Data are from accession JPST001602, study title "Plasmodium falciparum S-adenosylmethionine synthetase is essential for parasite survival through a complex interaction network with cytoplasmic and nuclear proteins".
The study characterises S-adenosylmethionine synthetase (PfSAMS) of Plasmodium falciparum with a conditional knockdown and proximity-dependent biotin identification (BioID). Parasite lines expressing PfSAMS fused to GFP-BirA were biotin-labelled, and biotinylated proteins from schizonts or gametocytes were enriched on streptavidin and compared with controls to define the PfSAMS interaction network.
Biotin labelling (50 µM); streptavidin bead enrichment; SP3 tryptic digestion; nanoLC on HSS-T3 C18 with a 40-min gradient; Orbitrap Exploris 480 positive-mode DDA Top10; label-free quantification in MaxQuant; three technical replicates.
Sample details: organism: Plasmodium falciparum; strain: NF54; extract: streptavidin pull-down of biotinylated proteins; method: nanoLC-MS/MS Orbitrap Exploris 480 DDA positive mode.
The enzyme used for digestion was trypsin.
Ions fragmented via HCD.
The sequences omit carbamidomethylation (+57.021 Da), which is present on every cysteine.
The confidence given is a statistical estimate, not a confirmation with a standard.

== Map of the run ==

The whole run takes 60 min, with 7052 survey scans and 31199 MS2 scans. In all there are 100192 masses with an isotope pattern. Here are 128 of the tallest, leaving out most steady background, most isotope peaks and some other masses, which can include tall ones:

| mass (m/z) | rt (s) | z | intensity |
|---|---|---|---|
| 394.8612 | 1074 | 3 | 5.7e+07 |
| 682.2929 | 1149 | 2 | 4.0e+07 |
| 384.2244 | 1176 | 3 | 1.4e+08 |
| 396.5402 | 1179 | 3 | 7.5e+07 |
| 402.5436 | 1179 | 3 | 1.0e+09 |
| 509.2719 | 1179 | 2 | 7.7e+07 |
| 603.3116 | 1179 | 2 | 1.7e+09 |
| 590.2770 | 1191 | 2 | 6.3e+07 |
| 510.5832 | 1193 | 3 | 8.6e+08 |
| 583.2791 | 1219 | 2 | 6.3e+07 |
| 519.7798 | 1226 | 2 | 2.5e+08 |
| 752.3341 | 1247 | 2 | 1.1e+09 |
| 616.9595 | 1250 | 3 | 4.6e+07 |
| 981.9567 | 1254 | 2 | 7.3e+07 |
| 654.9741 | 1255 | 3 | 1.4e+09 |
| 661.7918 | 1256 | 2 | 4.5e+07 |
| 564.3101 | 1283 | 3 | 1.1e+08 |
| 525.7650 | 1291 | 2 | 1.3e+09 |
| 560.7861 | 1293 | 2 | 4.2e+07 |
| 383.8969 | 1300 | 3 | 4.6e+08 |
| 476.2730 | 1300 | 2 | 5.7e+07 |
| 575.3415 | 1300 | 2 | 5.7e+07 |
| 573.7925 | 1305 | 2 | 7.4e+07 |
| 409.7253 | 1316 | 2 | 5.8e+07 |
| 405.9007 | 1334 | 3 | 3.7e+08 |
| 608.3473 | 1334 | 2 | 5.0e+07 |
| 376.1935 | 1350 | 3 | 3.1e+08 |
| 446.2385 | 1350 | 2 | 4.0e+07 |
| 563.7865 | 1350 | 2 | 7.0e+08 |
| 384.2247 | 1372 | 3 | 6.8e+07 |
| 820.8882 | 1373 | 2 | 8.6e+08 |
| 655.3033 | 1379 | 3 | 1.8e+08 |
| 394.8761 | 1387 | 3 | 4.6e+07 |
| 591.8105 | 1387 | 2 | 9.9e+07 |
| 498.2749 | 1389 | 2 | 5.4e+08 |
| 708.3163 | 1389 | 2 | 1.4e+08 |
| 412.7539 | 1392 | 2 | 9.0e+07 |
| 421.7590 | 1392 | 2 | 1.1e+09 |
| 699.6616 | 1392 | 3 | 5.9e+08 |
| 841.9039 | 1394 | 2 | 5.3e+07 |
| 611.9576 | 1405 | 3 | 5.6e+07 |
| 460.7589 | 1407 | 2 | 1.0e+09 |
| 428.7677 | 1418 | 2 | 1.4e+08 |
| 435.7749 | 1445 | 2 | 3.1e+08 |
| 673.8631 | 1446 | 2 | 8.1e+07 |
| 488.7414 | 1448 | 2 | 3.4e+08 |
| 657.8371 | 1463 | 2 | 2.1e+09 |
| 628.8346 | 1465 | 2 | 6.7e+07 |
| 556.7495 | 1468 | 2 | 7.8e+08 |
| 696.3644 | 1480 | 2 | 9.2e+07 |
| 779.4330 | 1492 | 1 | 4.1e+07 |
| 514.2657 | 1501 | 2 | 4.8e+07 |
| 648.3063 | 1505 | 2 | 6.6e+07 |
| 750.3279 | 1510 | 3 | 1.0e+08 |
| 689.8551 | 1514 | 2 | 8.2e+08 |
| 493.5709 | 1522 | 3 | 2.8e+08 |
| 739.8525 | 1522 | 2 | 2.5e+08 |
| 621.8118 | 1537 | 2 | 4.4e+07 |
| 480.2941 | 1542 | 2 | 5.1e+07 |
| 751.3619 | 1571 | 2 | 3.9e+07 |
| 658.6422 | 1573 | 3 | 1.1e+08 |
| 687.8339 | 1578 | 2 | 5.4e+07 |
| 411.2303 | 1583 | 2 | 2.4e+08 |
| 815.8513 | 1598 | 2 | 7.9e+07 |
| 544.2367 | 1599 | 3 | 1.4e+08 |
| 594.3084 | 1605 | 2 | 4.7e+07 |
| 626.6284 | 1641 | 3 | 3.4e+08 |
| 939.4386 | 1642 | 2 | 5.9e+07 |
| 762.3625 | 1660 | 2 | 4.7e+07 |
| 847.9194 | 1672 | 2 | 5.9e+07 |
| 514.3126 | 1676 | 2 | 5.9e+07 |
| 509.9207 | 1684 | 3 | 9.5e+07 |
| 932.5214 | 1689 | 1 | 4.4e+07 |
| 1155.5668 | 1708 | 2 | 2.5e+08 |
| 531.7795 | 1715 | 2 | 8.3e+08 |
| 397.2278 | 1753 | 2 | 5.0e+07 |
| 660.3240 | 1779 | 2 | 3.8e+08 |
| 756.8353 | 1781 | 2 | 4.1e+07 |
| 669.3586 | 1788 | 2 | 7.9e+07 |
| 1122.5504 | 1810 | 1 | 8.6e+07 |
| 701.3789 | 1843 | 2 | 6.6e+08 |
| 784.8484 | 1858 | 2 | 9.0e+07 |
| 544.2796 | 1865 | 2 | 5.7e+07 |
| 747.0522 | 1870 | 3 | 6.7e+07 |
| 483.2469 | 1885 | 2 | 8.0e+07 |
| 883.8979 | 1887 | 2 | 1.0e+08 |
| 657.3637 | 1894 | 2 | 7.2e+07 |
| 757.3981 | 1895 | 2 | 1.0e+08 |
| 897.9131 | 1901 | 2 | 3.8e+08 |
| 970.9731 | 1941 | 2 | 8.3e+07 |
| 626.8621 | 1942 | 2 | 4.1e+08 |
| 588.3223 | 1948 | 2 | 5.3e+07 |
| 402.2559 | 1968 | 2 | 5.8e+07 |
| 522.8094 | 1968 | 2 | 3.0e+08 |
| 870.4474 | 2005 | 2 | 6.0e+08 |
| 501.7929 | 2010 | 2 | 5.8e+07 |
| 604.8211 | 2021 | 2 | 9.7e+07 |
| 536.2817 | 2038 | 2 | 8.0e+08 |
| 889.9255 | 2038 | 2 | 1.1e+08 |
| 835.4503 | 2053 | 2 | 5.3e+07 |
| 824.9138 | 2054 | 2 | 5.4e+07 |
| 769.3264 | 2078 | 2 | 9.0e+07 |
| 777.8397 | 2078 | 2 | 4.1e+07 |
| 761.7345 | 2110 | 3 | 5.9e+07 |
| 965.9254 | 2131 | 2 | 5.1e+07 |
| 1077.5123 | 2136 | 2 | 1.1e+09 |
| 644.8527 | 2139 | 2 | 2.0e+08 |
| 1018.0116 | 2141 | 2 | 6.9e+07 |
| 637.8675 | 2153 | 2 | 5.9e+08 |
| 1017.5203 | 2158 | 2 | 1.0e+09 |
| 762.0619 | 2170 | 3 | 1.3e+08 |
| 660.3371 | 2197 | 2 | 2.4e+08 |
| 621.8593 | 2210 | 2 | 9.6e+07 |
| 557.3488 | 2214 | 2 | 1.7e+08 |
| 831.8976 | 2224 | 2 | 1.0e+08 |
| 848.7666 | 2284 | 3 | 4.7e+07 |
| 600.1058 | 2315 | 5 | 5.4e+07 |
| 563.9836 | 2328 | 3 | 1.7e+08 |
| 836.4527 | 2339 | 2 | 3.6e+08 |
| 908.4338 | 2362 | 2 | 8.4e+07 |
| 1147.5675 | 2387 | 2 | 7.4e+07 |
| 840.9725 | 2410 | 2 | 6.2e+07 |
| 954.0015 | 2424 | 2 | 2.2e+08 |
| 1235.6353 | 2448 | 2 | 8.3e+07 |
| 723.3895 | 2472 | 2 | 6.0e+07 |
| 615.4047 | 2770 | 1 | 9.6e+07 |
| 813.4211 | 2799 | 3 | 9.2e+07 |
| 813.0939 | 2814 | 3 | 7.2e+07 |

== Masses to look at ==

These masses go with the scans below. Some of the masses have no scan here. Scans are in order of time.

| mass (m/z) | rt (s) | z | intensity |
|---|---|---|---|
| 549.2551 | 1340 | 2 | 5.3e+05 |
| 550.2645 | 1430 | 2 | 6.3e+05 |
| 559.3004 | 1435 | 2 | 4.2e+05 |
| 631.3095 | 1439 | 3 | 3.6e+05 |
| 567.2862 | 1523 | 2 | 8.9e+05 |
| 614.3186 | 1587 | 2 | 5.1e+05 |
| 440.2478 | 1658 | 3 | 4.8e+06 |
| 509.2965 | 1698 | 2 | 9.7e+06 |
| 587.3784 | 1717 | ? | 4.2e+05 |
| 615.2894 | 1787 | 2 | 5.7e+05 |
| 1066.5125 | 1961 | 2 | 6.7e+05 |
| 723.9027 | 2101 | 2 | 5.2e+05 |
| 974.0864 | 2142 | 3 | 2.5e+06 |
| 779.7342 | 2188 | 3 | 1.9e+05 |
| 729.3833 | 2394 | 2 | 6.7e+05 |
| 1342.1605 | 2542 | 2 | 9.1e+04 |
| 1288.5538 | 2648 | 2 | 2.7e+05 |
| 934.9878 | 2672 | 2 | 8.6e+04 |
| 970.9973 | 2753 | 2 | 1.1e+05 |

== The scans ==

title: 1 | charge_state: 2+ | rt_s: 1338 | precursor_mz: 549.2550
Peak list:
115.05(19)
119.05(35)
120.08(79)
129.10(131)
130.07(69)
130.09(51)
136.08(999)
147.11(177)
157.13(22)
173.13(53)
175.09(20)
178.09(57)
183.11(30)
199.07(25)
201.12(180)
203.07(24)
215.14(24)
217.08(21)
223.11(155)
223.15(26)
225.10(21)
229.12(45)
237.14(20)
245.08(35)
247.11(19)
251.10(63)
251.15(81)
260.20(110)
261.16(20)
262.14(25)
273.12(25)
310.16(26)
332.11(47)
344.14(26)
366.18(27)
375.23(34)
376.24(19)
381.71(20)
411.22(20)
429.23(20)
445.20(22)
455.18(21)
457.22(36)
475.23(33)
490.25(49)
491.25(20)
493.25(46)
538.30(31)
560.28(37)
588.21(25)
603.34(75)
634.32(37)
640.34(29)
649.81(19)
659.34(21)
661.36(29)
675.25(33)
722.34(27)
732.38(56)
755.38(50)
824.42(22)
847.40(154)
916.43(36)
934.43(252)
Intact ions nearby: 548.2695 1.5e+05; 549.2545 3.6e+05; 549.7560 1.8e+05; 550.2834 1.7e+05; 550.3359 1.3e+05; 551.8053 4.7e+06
Top hit: YSDEIDDLK
Posterior probability: 0.99
Peak labels: 129.10 (y1-H2O+), 130.09 (y1-NH3+), 136.08 (imm. Y), 147.11 (y1+), 201.12 (int ID-CO), 203.07 (int SD), 217.08 (int DE-CO), 223.11 (a2+), 229.12 (int ID), 245.08 (int DE), 251.10 (b2+), 260.20 (y2+), 332.11 (int SDE), 344.14 (int IDD), 375.23 (y3+), 445.20 (int SDEI), 490.25 (y4+), 603.34 (y5+), 732.38 (y6+), 847.40 (y7+), 916.43 (y8-H2O+), 934.43 (y8+)

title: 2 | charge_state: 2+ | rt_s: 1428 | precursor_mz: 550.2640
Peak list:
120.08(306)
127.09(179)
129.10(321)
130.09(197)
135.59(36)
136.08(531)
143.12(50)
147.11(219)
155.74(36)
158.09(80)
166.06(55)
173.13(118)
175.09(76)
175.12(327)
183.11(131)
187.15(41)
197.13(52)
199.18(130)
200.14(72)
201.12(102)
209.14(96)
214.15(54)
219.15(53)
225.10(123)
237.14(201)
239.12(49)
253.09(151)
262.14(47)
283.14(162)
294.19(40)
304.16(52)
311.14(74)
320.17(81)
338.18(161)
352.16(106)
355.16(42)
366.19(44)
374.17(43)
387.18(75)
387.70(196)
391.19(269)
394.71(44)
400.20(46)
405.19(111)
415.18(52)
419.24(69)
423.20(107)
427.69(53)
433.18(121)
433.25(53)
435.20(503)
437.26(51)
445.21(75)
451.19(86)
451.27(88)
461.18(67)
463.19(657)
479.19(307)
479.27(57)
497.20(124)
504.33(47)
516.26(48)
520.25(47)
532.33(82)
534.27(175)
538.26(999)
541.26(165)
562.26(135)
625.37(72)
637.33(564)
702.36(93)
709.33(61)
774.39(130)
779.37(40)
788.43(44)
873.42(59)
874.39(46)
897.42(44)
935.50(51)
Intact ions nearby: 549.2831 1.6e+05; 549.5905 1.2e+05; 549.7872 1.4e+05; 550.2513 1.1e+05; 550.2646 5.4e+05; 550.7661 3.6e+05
Top hit: (pyro)-QVDHVFSER
Posterior probability: 0.99
Peak labels: 120.08 (imm. F), 158.09 (y1-NH3+), 175.12 (y1+), 183.11 (a2+), 304.16 (y2+), 352.16 (int VDH), 374.17 (y3-NH3+), 387.70 (y6++), 391.19 (y3+), 435.20 (a4+), 445.21 (y7++), 463.19 (b4+), 520.25 (y4-H2O+), 534.27 (a5+), 538.26 (y4+), 541.26 (precursor-H2O++), 562.26 (b5+), 637.33 (y5+), 709.33 (b6+), 774.39 (y6+)

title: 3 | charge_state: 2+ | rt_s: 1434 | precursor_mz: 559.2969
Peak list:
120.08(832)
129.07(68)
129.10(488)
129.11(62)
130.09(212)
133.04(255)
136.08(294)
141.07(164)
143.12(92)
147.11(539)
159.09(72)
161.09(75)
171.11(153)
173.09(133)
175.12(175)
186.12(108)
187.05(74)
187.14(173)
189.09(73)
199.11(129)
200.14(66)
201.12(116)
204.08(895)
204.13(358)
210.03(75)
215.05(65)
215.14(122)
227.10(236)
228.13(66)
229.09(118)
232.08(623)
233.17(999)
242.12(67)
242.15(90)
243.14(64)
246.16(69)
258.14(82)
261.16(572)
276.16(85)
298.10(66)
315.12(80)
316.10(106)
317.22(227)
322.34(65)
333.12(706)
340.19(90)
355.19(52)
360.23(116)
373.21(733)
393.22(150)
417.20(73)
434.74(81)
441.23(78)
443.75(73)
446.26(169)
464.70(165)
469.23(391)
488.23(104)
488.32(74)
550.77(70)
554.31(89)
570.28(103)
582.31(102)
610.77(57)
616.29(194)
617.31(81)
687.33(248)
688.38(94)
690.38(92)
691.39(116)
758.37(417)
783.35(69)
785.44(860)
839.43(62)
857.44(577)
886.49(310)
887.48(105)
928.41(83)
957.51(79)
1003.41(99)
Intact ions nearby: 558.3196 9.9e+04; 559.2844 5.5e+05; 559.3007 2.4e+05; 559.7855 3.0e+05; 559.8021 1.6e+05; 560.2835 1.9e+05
Top hit: FIVAAGADPEK
Posterior probability: 0.90
Peak labels: 120.08 (imm. F), 129.10 (y1-H2O+), 130.09 (y1-NH3+), 147.11 (y1+), 233.17 (a2+), 242.15 (int VAA), 258.14 (y2-H2O+), 261.16 (b2+), 276.16 (y2+), 360.23 (b3+), 373.21 (y3+), 488.23 (y4+), 616.29 (y6+), 687.33 (y7+), 758.37 (y8+), 839.43 (y9-H2O+), 857.44 (y9+)

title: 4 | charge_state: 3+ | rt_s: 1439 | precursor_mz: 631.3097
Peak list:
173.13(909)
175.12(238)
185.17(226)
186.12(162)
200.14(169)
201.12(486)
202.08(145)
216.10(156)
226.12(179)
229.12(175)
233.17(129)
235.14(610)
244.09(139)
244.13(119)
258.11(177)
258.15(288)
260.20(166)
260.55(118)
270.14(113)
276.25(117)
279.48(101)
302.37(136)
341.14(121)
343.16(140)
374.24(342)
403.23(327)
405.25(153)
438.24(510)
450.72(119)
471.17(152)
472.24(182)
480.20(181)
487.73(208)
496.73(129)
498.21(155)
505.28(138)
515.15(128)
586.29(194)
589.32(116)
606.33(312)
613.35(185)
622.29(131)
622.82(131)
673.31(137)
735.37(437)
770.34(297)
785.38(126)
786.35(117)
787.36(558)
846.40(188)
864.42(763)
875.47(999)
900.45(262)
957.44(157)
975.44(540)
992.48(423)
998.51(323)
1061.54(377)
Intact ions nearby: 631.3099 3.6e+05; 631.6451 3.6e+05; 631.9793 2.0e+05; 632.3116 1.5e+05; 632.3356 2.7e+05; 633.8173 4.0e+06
Top hit: DKDINSNIQEETMNIK
Posterior probability: 0.99
Peak labels: 226.12 (b2-H2O+), 260.20 (y2+), 341.14 (b3-H2O+), 343.16 (int DIN), 374.24 (y3+), 450.72 (b8++), 472.24 (b4+), 487.73 (y8-H2O++), 505.28 (y4+), 586.29 (b5+), 606.33 (y5+), 673.31 (b6+), 735.37 (y6+), 770.34 (b7-NH3+), 787.36 (b7+), 846.40 (y7-H2O+), 864.42 (y7+), 900.45 (b8+), 975.44 (y8-NH3+), 992.48 (y8+)

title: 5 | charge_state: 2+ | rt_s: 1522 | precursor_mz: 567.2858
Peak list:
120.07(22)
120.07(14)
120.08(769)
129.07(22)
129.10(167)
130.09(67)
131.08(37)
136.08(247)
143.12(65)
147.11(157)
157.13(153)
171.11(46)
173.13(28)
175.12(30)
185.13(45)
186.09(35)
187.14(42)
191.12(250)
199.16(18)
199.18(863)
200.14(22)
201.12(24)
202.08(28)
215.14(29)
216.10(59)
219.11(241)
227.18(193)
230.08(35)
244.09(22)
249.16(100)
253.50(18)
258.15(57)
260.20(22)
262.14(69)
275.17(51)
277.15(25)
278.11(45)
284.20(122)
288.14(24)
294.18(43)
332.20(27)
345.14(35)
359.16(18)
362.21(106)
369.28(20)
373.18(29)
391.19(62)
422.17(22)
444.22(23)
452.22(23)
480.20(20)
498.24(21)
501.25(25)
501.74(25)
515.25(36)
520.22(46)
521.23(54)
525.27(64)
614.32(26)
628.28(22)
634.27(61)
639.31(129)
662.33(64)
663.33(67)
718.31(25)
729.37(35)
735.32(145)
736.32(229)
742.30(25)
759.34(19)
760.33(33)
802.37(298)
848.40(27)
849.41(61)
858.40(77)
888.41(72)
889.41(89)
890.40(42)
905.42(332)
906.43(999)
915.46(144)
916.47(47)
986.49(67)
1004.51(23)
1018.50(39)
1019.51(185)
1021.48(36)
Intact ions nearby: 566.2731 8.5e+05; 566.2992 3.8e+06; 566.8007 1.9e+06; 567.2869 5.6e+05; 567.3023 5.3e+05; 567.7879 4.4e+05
Top hit: FAIYNYSQK
Posterior probability: 0.99
Peak labels: 120.08 (imm. F), 129.10 (y1-H2O+), 130.09 (y1-NH3+), 136.08 (imm. Y), 147.11 (y1+), 191.12 (a2+), 219.11 (b2+), 258.15 (y2-NH3+), 275.17 (y2+), 332.20 (b3+), 362.21 (y3+), 525.27 (y4+), 639.31 (y5+), 802.37 (y6+), 915.46 (y7+), 986.49 (y8+)
Further peaks fit a co-eluting peptide: LLGLTNEEDK, 2+, precursor 566.30. Ions: 227.18 (b2+), 262.14 (y2+), 284.20 (b3+), 391.19 (y3+), 520.22 (y4+), 634.27 (y5+), 735.32 (y6+), 848.40 (y7+), 905.42 (y8+), 1018.50 (y9+)

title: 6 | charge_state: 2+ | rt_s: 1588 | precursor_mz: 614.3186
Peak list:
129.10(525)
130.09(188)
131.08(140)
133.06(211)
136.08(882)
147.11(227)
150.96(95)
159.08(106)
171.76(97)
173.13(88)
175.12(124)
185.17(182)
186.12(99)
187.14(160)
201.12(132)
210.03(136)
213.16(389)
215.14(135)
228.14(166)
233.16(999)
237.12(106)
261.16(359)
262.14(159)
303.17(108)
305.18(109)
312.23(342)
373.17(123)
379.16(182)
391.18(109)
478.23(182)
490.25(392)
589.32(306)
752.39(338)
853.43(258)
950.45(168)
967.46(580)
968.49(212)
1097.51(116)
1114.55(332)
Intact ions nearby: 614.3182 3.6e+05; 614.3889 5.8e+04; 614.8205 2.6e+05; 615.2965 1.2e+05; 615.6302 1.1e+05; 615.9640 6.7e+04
Top hit: IFNTYVVEDK
Posterior probability: 0.99
Peak labels: 129.10 (y1-H2O+), 130.09 (y1-NH3+), 136.08 (imm. Y), 147.11 (y1+), 233.16 (a2+), 261.16 (b2+), 262.14 (y2+), 373.17 (y3-H2O+), 391.18 (y3+), 478.23 (int NTYV), 490.25 (y4+), 589.32 (y5+), 752.39 (y6+), 853.43 (y7+), 950.45 (y8-NH3+), 1097.51 (y9-NH3+), 1114.55 (y9+)

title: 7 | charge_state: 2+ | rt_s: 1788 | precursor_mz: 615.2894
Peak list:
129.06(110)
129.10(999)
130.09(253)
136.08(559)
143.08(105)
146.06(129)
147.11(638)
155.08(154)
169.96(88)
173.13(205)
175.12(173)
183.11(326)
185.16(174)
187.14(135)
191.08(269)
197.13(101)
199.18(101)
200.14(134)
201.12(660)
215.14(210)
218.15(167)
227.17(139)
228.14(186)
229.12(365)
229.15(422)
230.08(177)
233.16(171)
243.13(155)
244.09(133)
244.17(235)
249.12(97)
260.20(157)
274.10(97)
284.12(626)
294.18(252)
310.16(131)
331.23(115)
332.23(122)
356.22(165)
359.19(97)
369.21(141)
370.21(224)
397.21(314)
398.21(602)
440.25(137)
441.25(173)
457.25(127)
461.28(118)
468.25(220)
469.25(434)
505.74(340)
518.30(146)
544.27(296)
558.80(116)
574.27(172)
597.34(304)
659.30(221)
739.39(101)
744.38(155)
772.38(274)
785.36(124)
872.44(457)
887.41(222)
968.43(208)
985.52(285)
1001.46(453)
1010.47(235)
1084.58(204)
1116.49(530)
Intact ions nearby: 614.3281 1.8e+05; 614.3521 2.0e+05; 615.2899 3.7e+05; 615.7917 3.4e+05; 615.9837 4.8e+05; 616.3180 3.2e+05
Top hit: LDNDLDSYFK
Posterior probability: 0.99
Peak labels: 129.10 (y1-H2O+), 130.09 (y1-NH3+), 136.08 (imm. Y), 147.11 (y1+), 201.12 (a2+), 229.12 (b2+), 294.18 (y2+), 457.25 (y3+), 659.30 (y5+), 772.38 (y6+), 887.41 (y7+), 1001.46 (y8+), 1116.49 (y9+)

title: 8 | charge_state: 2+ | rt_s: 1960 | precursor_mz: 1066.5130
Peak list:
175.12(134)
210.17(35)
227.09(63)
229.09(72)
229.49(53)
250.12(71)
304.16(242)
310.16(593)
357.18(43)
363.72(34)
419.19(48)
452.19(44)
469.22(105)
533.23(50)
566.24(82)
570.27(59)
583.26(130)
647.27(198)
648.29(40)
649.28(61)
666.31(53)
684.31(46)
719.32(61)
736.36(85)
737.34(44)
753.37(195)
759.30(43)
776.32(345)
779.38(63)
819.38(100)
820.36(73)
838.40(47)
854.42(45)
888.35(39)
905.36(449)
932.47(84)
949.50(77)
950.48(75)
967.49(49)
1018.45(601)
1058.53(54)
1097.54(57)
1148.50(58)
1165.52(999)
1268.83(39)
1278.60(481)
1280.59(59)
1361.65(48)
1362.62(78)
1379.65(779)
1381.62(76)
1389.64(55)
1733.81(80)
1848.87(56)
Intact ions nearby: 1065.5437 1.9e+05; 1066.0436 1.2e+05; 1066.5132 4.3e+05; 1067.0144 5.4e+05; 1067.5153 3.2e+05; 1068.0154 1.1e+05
Top hit: GINNK(bio)TIFLEENNDER
Posterior probability: 0.90
Peak labels: 175.12 (y1+), 229.09 (int NN), 304.16 (y2+), 419.19 (y3+), 469.22 (int NK(bio)), 533.23 (y4+), 570.27 (int NK(bio)T), 583.26 (y9++), 647.27 (y5+), 684.31 (int NNK(bio)T), 753.37 (b5+), 759.30 (y6-NH3+), 776.32 (y6+), 854.42 (b6+), 905.36 (y7+), 949.50 (b7-H2O+), 950.48 (b7-NH3+), 1018.45 (y8+), 1097.54 (b8-NH3+), 1165.52 (y9+), 1278.60 (y10+), 1362.62 (y11-NH3+), 1379.65 (y11+), 1733.81 (y12+)

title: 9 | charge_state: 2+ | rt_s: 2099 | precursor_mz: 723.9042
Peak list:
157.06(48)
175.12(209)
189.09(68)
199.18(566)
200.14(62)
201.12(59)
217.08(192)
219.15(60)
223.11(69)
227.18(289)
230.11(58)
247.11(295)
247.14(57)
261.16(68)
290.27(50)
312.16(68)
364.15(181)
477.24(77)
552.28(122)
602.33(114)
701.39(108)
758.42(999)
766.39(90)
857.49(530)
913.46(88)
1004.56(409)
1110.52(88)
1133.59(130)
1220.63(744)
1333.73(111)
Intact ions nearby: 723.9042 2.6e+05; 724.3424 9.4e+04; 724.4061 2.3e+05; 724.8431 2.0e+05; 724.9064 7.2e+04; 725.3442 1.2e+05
Top hit: ILSEFVGVQDALR
Posterior probability: 0.99
Peak labels: 175.12 (y1+), 189.09 (int SE-CO), 199.18 (a2+), 201.12 (int LS), 217.08 (int SE), 227.18 (b2+), 364.15 (int SEF), 477.24 (int LSEF), 602.33 (y5+), 701.39 (y6+), 758.42 (y7+), 857.49 (y8+), 1004.56 (y9+), 1133.59 (y10+), 1220.63 (y11+), 1333.73 (y12+)

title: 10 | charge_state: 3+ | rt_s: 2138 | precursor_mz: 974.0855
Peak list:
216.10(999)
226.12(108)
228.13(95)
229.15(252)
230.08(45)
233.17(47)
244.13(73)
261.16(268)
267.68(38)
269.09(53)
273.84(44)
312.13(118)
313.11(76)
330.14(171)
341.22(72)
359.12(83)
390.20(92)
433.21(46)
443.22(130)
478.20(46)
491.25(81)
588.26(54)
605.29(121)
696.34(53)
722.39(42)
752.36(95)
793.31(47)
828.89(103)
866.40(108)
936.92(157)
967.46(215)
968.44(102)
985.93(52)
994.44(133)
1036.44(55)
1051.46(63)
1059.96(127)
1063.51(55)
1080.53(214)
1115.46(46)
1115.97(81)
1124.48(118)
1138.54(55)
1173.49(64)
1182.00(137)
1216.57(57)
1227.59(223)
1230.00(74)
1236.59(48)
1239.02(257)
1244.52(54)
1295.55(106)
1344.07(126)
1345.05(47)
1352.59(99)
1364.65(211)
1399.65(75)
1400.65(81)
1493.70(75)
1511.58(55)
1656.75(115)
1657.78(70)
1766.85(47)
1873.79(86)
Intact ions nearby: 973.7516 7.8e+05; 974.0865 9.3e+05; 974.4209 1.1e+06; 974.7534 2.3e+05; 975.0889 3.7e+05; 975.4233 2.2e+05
Top hit: unassigned

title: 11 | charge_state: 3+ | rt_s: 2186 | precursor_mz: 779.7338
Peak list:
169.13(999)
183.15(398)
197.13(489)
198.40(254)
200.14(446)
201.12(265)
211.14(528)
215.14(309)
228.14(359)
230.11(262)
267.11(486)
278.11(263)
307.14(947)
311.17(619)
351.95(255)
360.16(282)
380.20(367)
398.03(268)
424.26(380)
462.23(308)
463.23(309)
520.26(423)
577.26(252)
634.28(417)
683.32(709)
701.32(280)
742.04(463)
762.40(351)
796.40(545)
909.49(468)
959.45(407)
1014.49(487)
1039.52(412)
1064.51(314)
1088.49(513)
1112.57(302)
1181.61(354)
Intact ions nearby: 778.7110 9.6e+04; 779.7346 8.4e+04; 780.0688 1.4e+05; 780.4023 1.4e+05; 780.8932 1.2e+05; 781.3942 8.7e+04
Top hit: IPVNIEENFDKELLYNVCK
Posterior probability: 0.99
Peak labels: 183.15 (a2+), 211.14 (b2+), 307.14 (y2+), 311.17 (int PVN), 424.26 (b4+), 520.26 (y4+), 683.32 (y5+), 742.04 (y18+++), 762.40 (b13-H2O++), 796.40 (y6+), 909.49 (y7+), 1014.49 (y16++), 1039.52 (b9-NH3+), 1112.57 (y18++)

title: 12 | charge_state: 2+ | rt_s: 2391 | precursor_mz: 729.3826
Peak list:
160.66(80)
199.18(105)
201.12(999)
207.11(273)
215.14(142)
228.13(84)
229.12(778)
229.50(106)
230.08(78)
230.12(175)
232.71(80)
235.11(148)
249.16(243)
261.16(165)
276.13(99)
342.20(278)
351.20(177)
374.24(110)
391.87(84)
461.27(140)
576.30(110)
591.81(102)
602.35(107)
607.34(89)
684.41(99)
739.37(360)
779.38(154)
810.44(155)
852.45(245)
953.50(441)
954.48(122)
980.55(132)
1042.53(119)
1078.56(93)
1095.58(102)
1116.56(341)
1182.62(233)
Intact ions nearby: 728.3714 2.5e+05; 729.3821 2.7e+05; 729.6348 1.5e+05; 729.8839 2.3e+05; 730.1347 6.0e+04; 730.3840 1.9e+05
Top hit: DILYTIYDSLNK
Posterior probability: 0.99
Peak labels: 201.12 (a2+), 215.14 (int TI), 228.13 (int LN), 229.12 (b2+), 261.16 (y2+), 342.20 (b3+), 374.24 (y3+), 461.27 (y4+), 576.30 (y5+), 852.45 (y7+), 953.50 (y8+), 1116.56 (y9+)

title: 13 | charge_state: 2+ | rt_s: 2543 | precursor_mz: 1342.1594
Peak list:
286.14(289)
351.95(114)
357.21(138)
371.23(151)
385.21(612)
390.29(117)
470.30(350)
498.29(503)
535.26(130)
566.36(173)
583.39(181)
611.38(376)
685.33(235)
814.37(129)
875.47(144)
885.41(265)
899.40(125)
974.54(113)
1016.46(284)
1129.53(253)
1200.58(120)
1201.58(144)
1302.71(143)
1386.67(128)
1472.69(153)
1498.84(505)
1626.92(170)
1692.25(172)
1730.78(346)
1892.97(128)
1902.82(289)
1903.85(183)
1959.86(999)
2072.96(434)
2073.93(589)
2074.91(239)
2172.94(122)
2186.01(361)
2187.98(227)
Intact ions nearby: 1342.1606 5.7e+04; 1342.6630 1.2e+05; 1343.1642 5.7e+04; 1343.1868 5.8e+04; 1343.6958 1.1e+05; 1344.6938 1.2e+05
Top hit: LN(deam)GLVIIGGDGSNSNAALMAEYFAER
Posterior probability: 0.95
Peak labels: 286.14 (b3+), 470.30 (a5+), 498.29 (b5+), 583.39 (a6+), 611.38 (b6+), 685.33 (y5+), 814.37 (y6+), 885.41 (y7+), 1016.46 (y8+), 1129.53 (y9+), 1200.58 (y10+), 1201.58 (y10+ isotope), 1472.69 (y13+), 1730.78 (y16+), 1902.82 (y18+), 1959.86 (y19+), 2072.96 (y20+), 2186.01 (y21+)

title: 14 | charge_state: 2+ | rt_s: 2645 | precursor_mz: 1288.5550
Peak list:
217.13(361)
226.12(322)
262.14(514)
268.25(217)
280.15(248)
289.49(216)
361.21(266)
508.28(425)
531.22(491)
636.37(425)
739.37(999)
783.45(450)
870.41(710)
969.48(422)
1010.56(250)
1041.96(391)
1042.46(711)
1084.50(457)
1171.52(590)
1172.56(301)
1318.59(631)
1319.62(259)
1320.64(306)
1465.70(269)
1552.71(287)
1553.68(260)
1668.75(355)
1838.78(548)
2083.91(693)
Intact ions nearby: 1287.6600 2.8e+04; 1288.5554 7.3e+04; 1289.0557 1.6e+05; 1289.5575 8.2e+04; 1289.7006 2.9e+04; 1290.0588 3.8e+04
Top hit: FGDSSPFGNDSFFSDVMGSSFVDK
Posterior probability: 0.99
Peak labels: 262.14 (y2+), 361.21 (y3+), 508.28 (y4+), 531.22 (int PFGND), 739.37 (y7+), 870.41 (y8+), 969.48 (y9+), 1041.96 (y19++), 1042.46 (y19++ isotope), 1084.50 (y10+), 1171.52 (y11+), 1318.59 (y12+), 1552.71 (y14+), 1838.78 (y17+)

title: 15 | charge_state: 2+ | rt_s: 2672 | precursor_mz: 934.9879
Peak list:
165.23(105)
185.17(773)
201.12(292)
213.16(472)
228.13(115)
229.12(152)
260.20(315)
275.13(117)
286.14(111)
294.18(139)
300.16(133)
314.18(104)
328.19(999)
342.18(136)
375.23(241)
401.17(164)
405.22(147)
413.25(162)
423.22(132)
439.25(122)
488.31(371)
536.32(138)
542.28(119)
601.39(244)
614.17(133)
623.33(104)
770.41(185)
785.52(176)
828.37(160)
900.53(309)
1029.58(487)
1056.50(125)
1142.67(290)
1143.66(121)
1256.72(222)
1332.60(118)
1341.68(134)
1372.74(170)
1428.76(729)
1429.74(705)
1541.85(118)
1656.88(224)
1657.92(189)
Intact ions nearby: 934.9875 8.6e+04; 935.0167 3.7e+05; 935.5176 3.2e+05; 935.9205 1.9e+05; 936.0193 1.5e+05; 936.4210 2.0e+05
Top hit: IGGNVSTDLLEFSLEFK
Posterior probability: 0.99
Peak labels: 228.13 (b3+), 294.18 (y2+), 314.18 (a4+), 342.18 (b4+), 405.22 (y3-H2O+), 423.22 (y3+), 536.32 (y4+), 623.33 (y5+), 770.41 (y6+), 1341.68 (y11+), 1428.76 (b14-H2O+), 1429.74 (b14-NH3+)

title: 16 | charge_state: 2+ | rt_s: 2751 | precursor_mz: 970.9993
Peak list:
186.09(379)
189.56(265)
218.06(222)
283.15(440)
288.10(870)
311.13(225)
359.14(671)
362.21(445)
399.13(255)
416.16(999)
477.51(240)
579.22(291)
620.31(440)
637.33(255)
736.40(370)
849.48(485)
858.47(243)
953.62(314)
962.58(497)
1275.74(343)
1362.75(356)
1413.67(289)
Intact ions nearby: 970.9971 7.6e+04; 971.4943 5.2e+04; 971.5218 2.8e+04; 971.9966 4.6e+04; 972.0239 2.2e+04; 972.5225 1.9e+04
Top hit: (ac)-MNAGYSDVVLLVQFSQK
Posterior probability: 0.99
Peak labels: 186.09 (int NA), 288.10 (b2+), 359.14 (b3+), 362.21 (y3+), 399.13 (b4-NH3+), 416.16 (b4+), 579.22 (b5+), 620.31 (y5-NH3+), 637.33 (y5+), 736.40 (y6+), 849.48 (y7+), 962.58 (y8+), 1275.74 (y11+), 1362.75 (y12+)

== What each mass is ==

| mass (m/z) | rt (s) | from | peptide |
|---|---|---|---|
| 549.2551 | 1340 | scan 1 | YSDEIDDLK |
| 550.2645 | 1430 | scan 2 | (pyro)-QVDHVFSER |
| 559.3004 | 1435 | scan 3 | FIVAAGADPEK |
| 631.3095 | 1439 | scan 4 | DKDINSNIQEETMNIK |
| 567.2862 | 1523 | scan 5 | FAIYNYSQK |
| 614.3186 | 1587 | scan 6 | IFNTYVVEDK |
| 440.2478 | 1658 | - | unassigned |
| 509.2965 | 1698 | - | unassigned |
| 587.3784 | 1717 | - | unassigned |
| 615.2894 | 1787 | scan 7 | LDNDLDSYFK |
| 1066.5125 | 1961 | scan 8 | GINNK(bio)TIFLEENNDER |
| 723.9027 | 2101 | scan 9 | ILSEFVGVQDALR |
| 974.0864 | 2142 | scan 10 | unassigned |
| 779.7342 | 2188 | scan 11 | IPVNIEENFDKELLYNVCK |
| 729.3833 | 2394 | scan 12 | DILYTIYDSLNK |
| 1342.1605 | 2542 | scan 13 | LN(deam)GLVIIGGDGSNSNAALMAEYFAER |
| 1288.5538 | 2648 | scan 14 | FGDSSPFGNDSFFSDVMGSSFVDK |
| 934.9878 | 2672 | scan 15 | IGGNVSTDLLEFSLEFK |
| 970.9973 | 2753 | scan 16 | (ac)-MNAGYSDVVLLVQFSQK |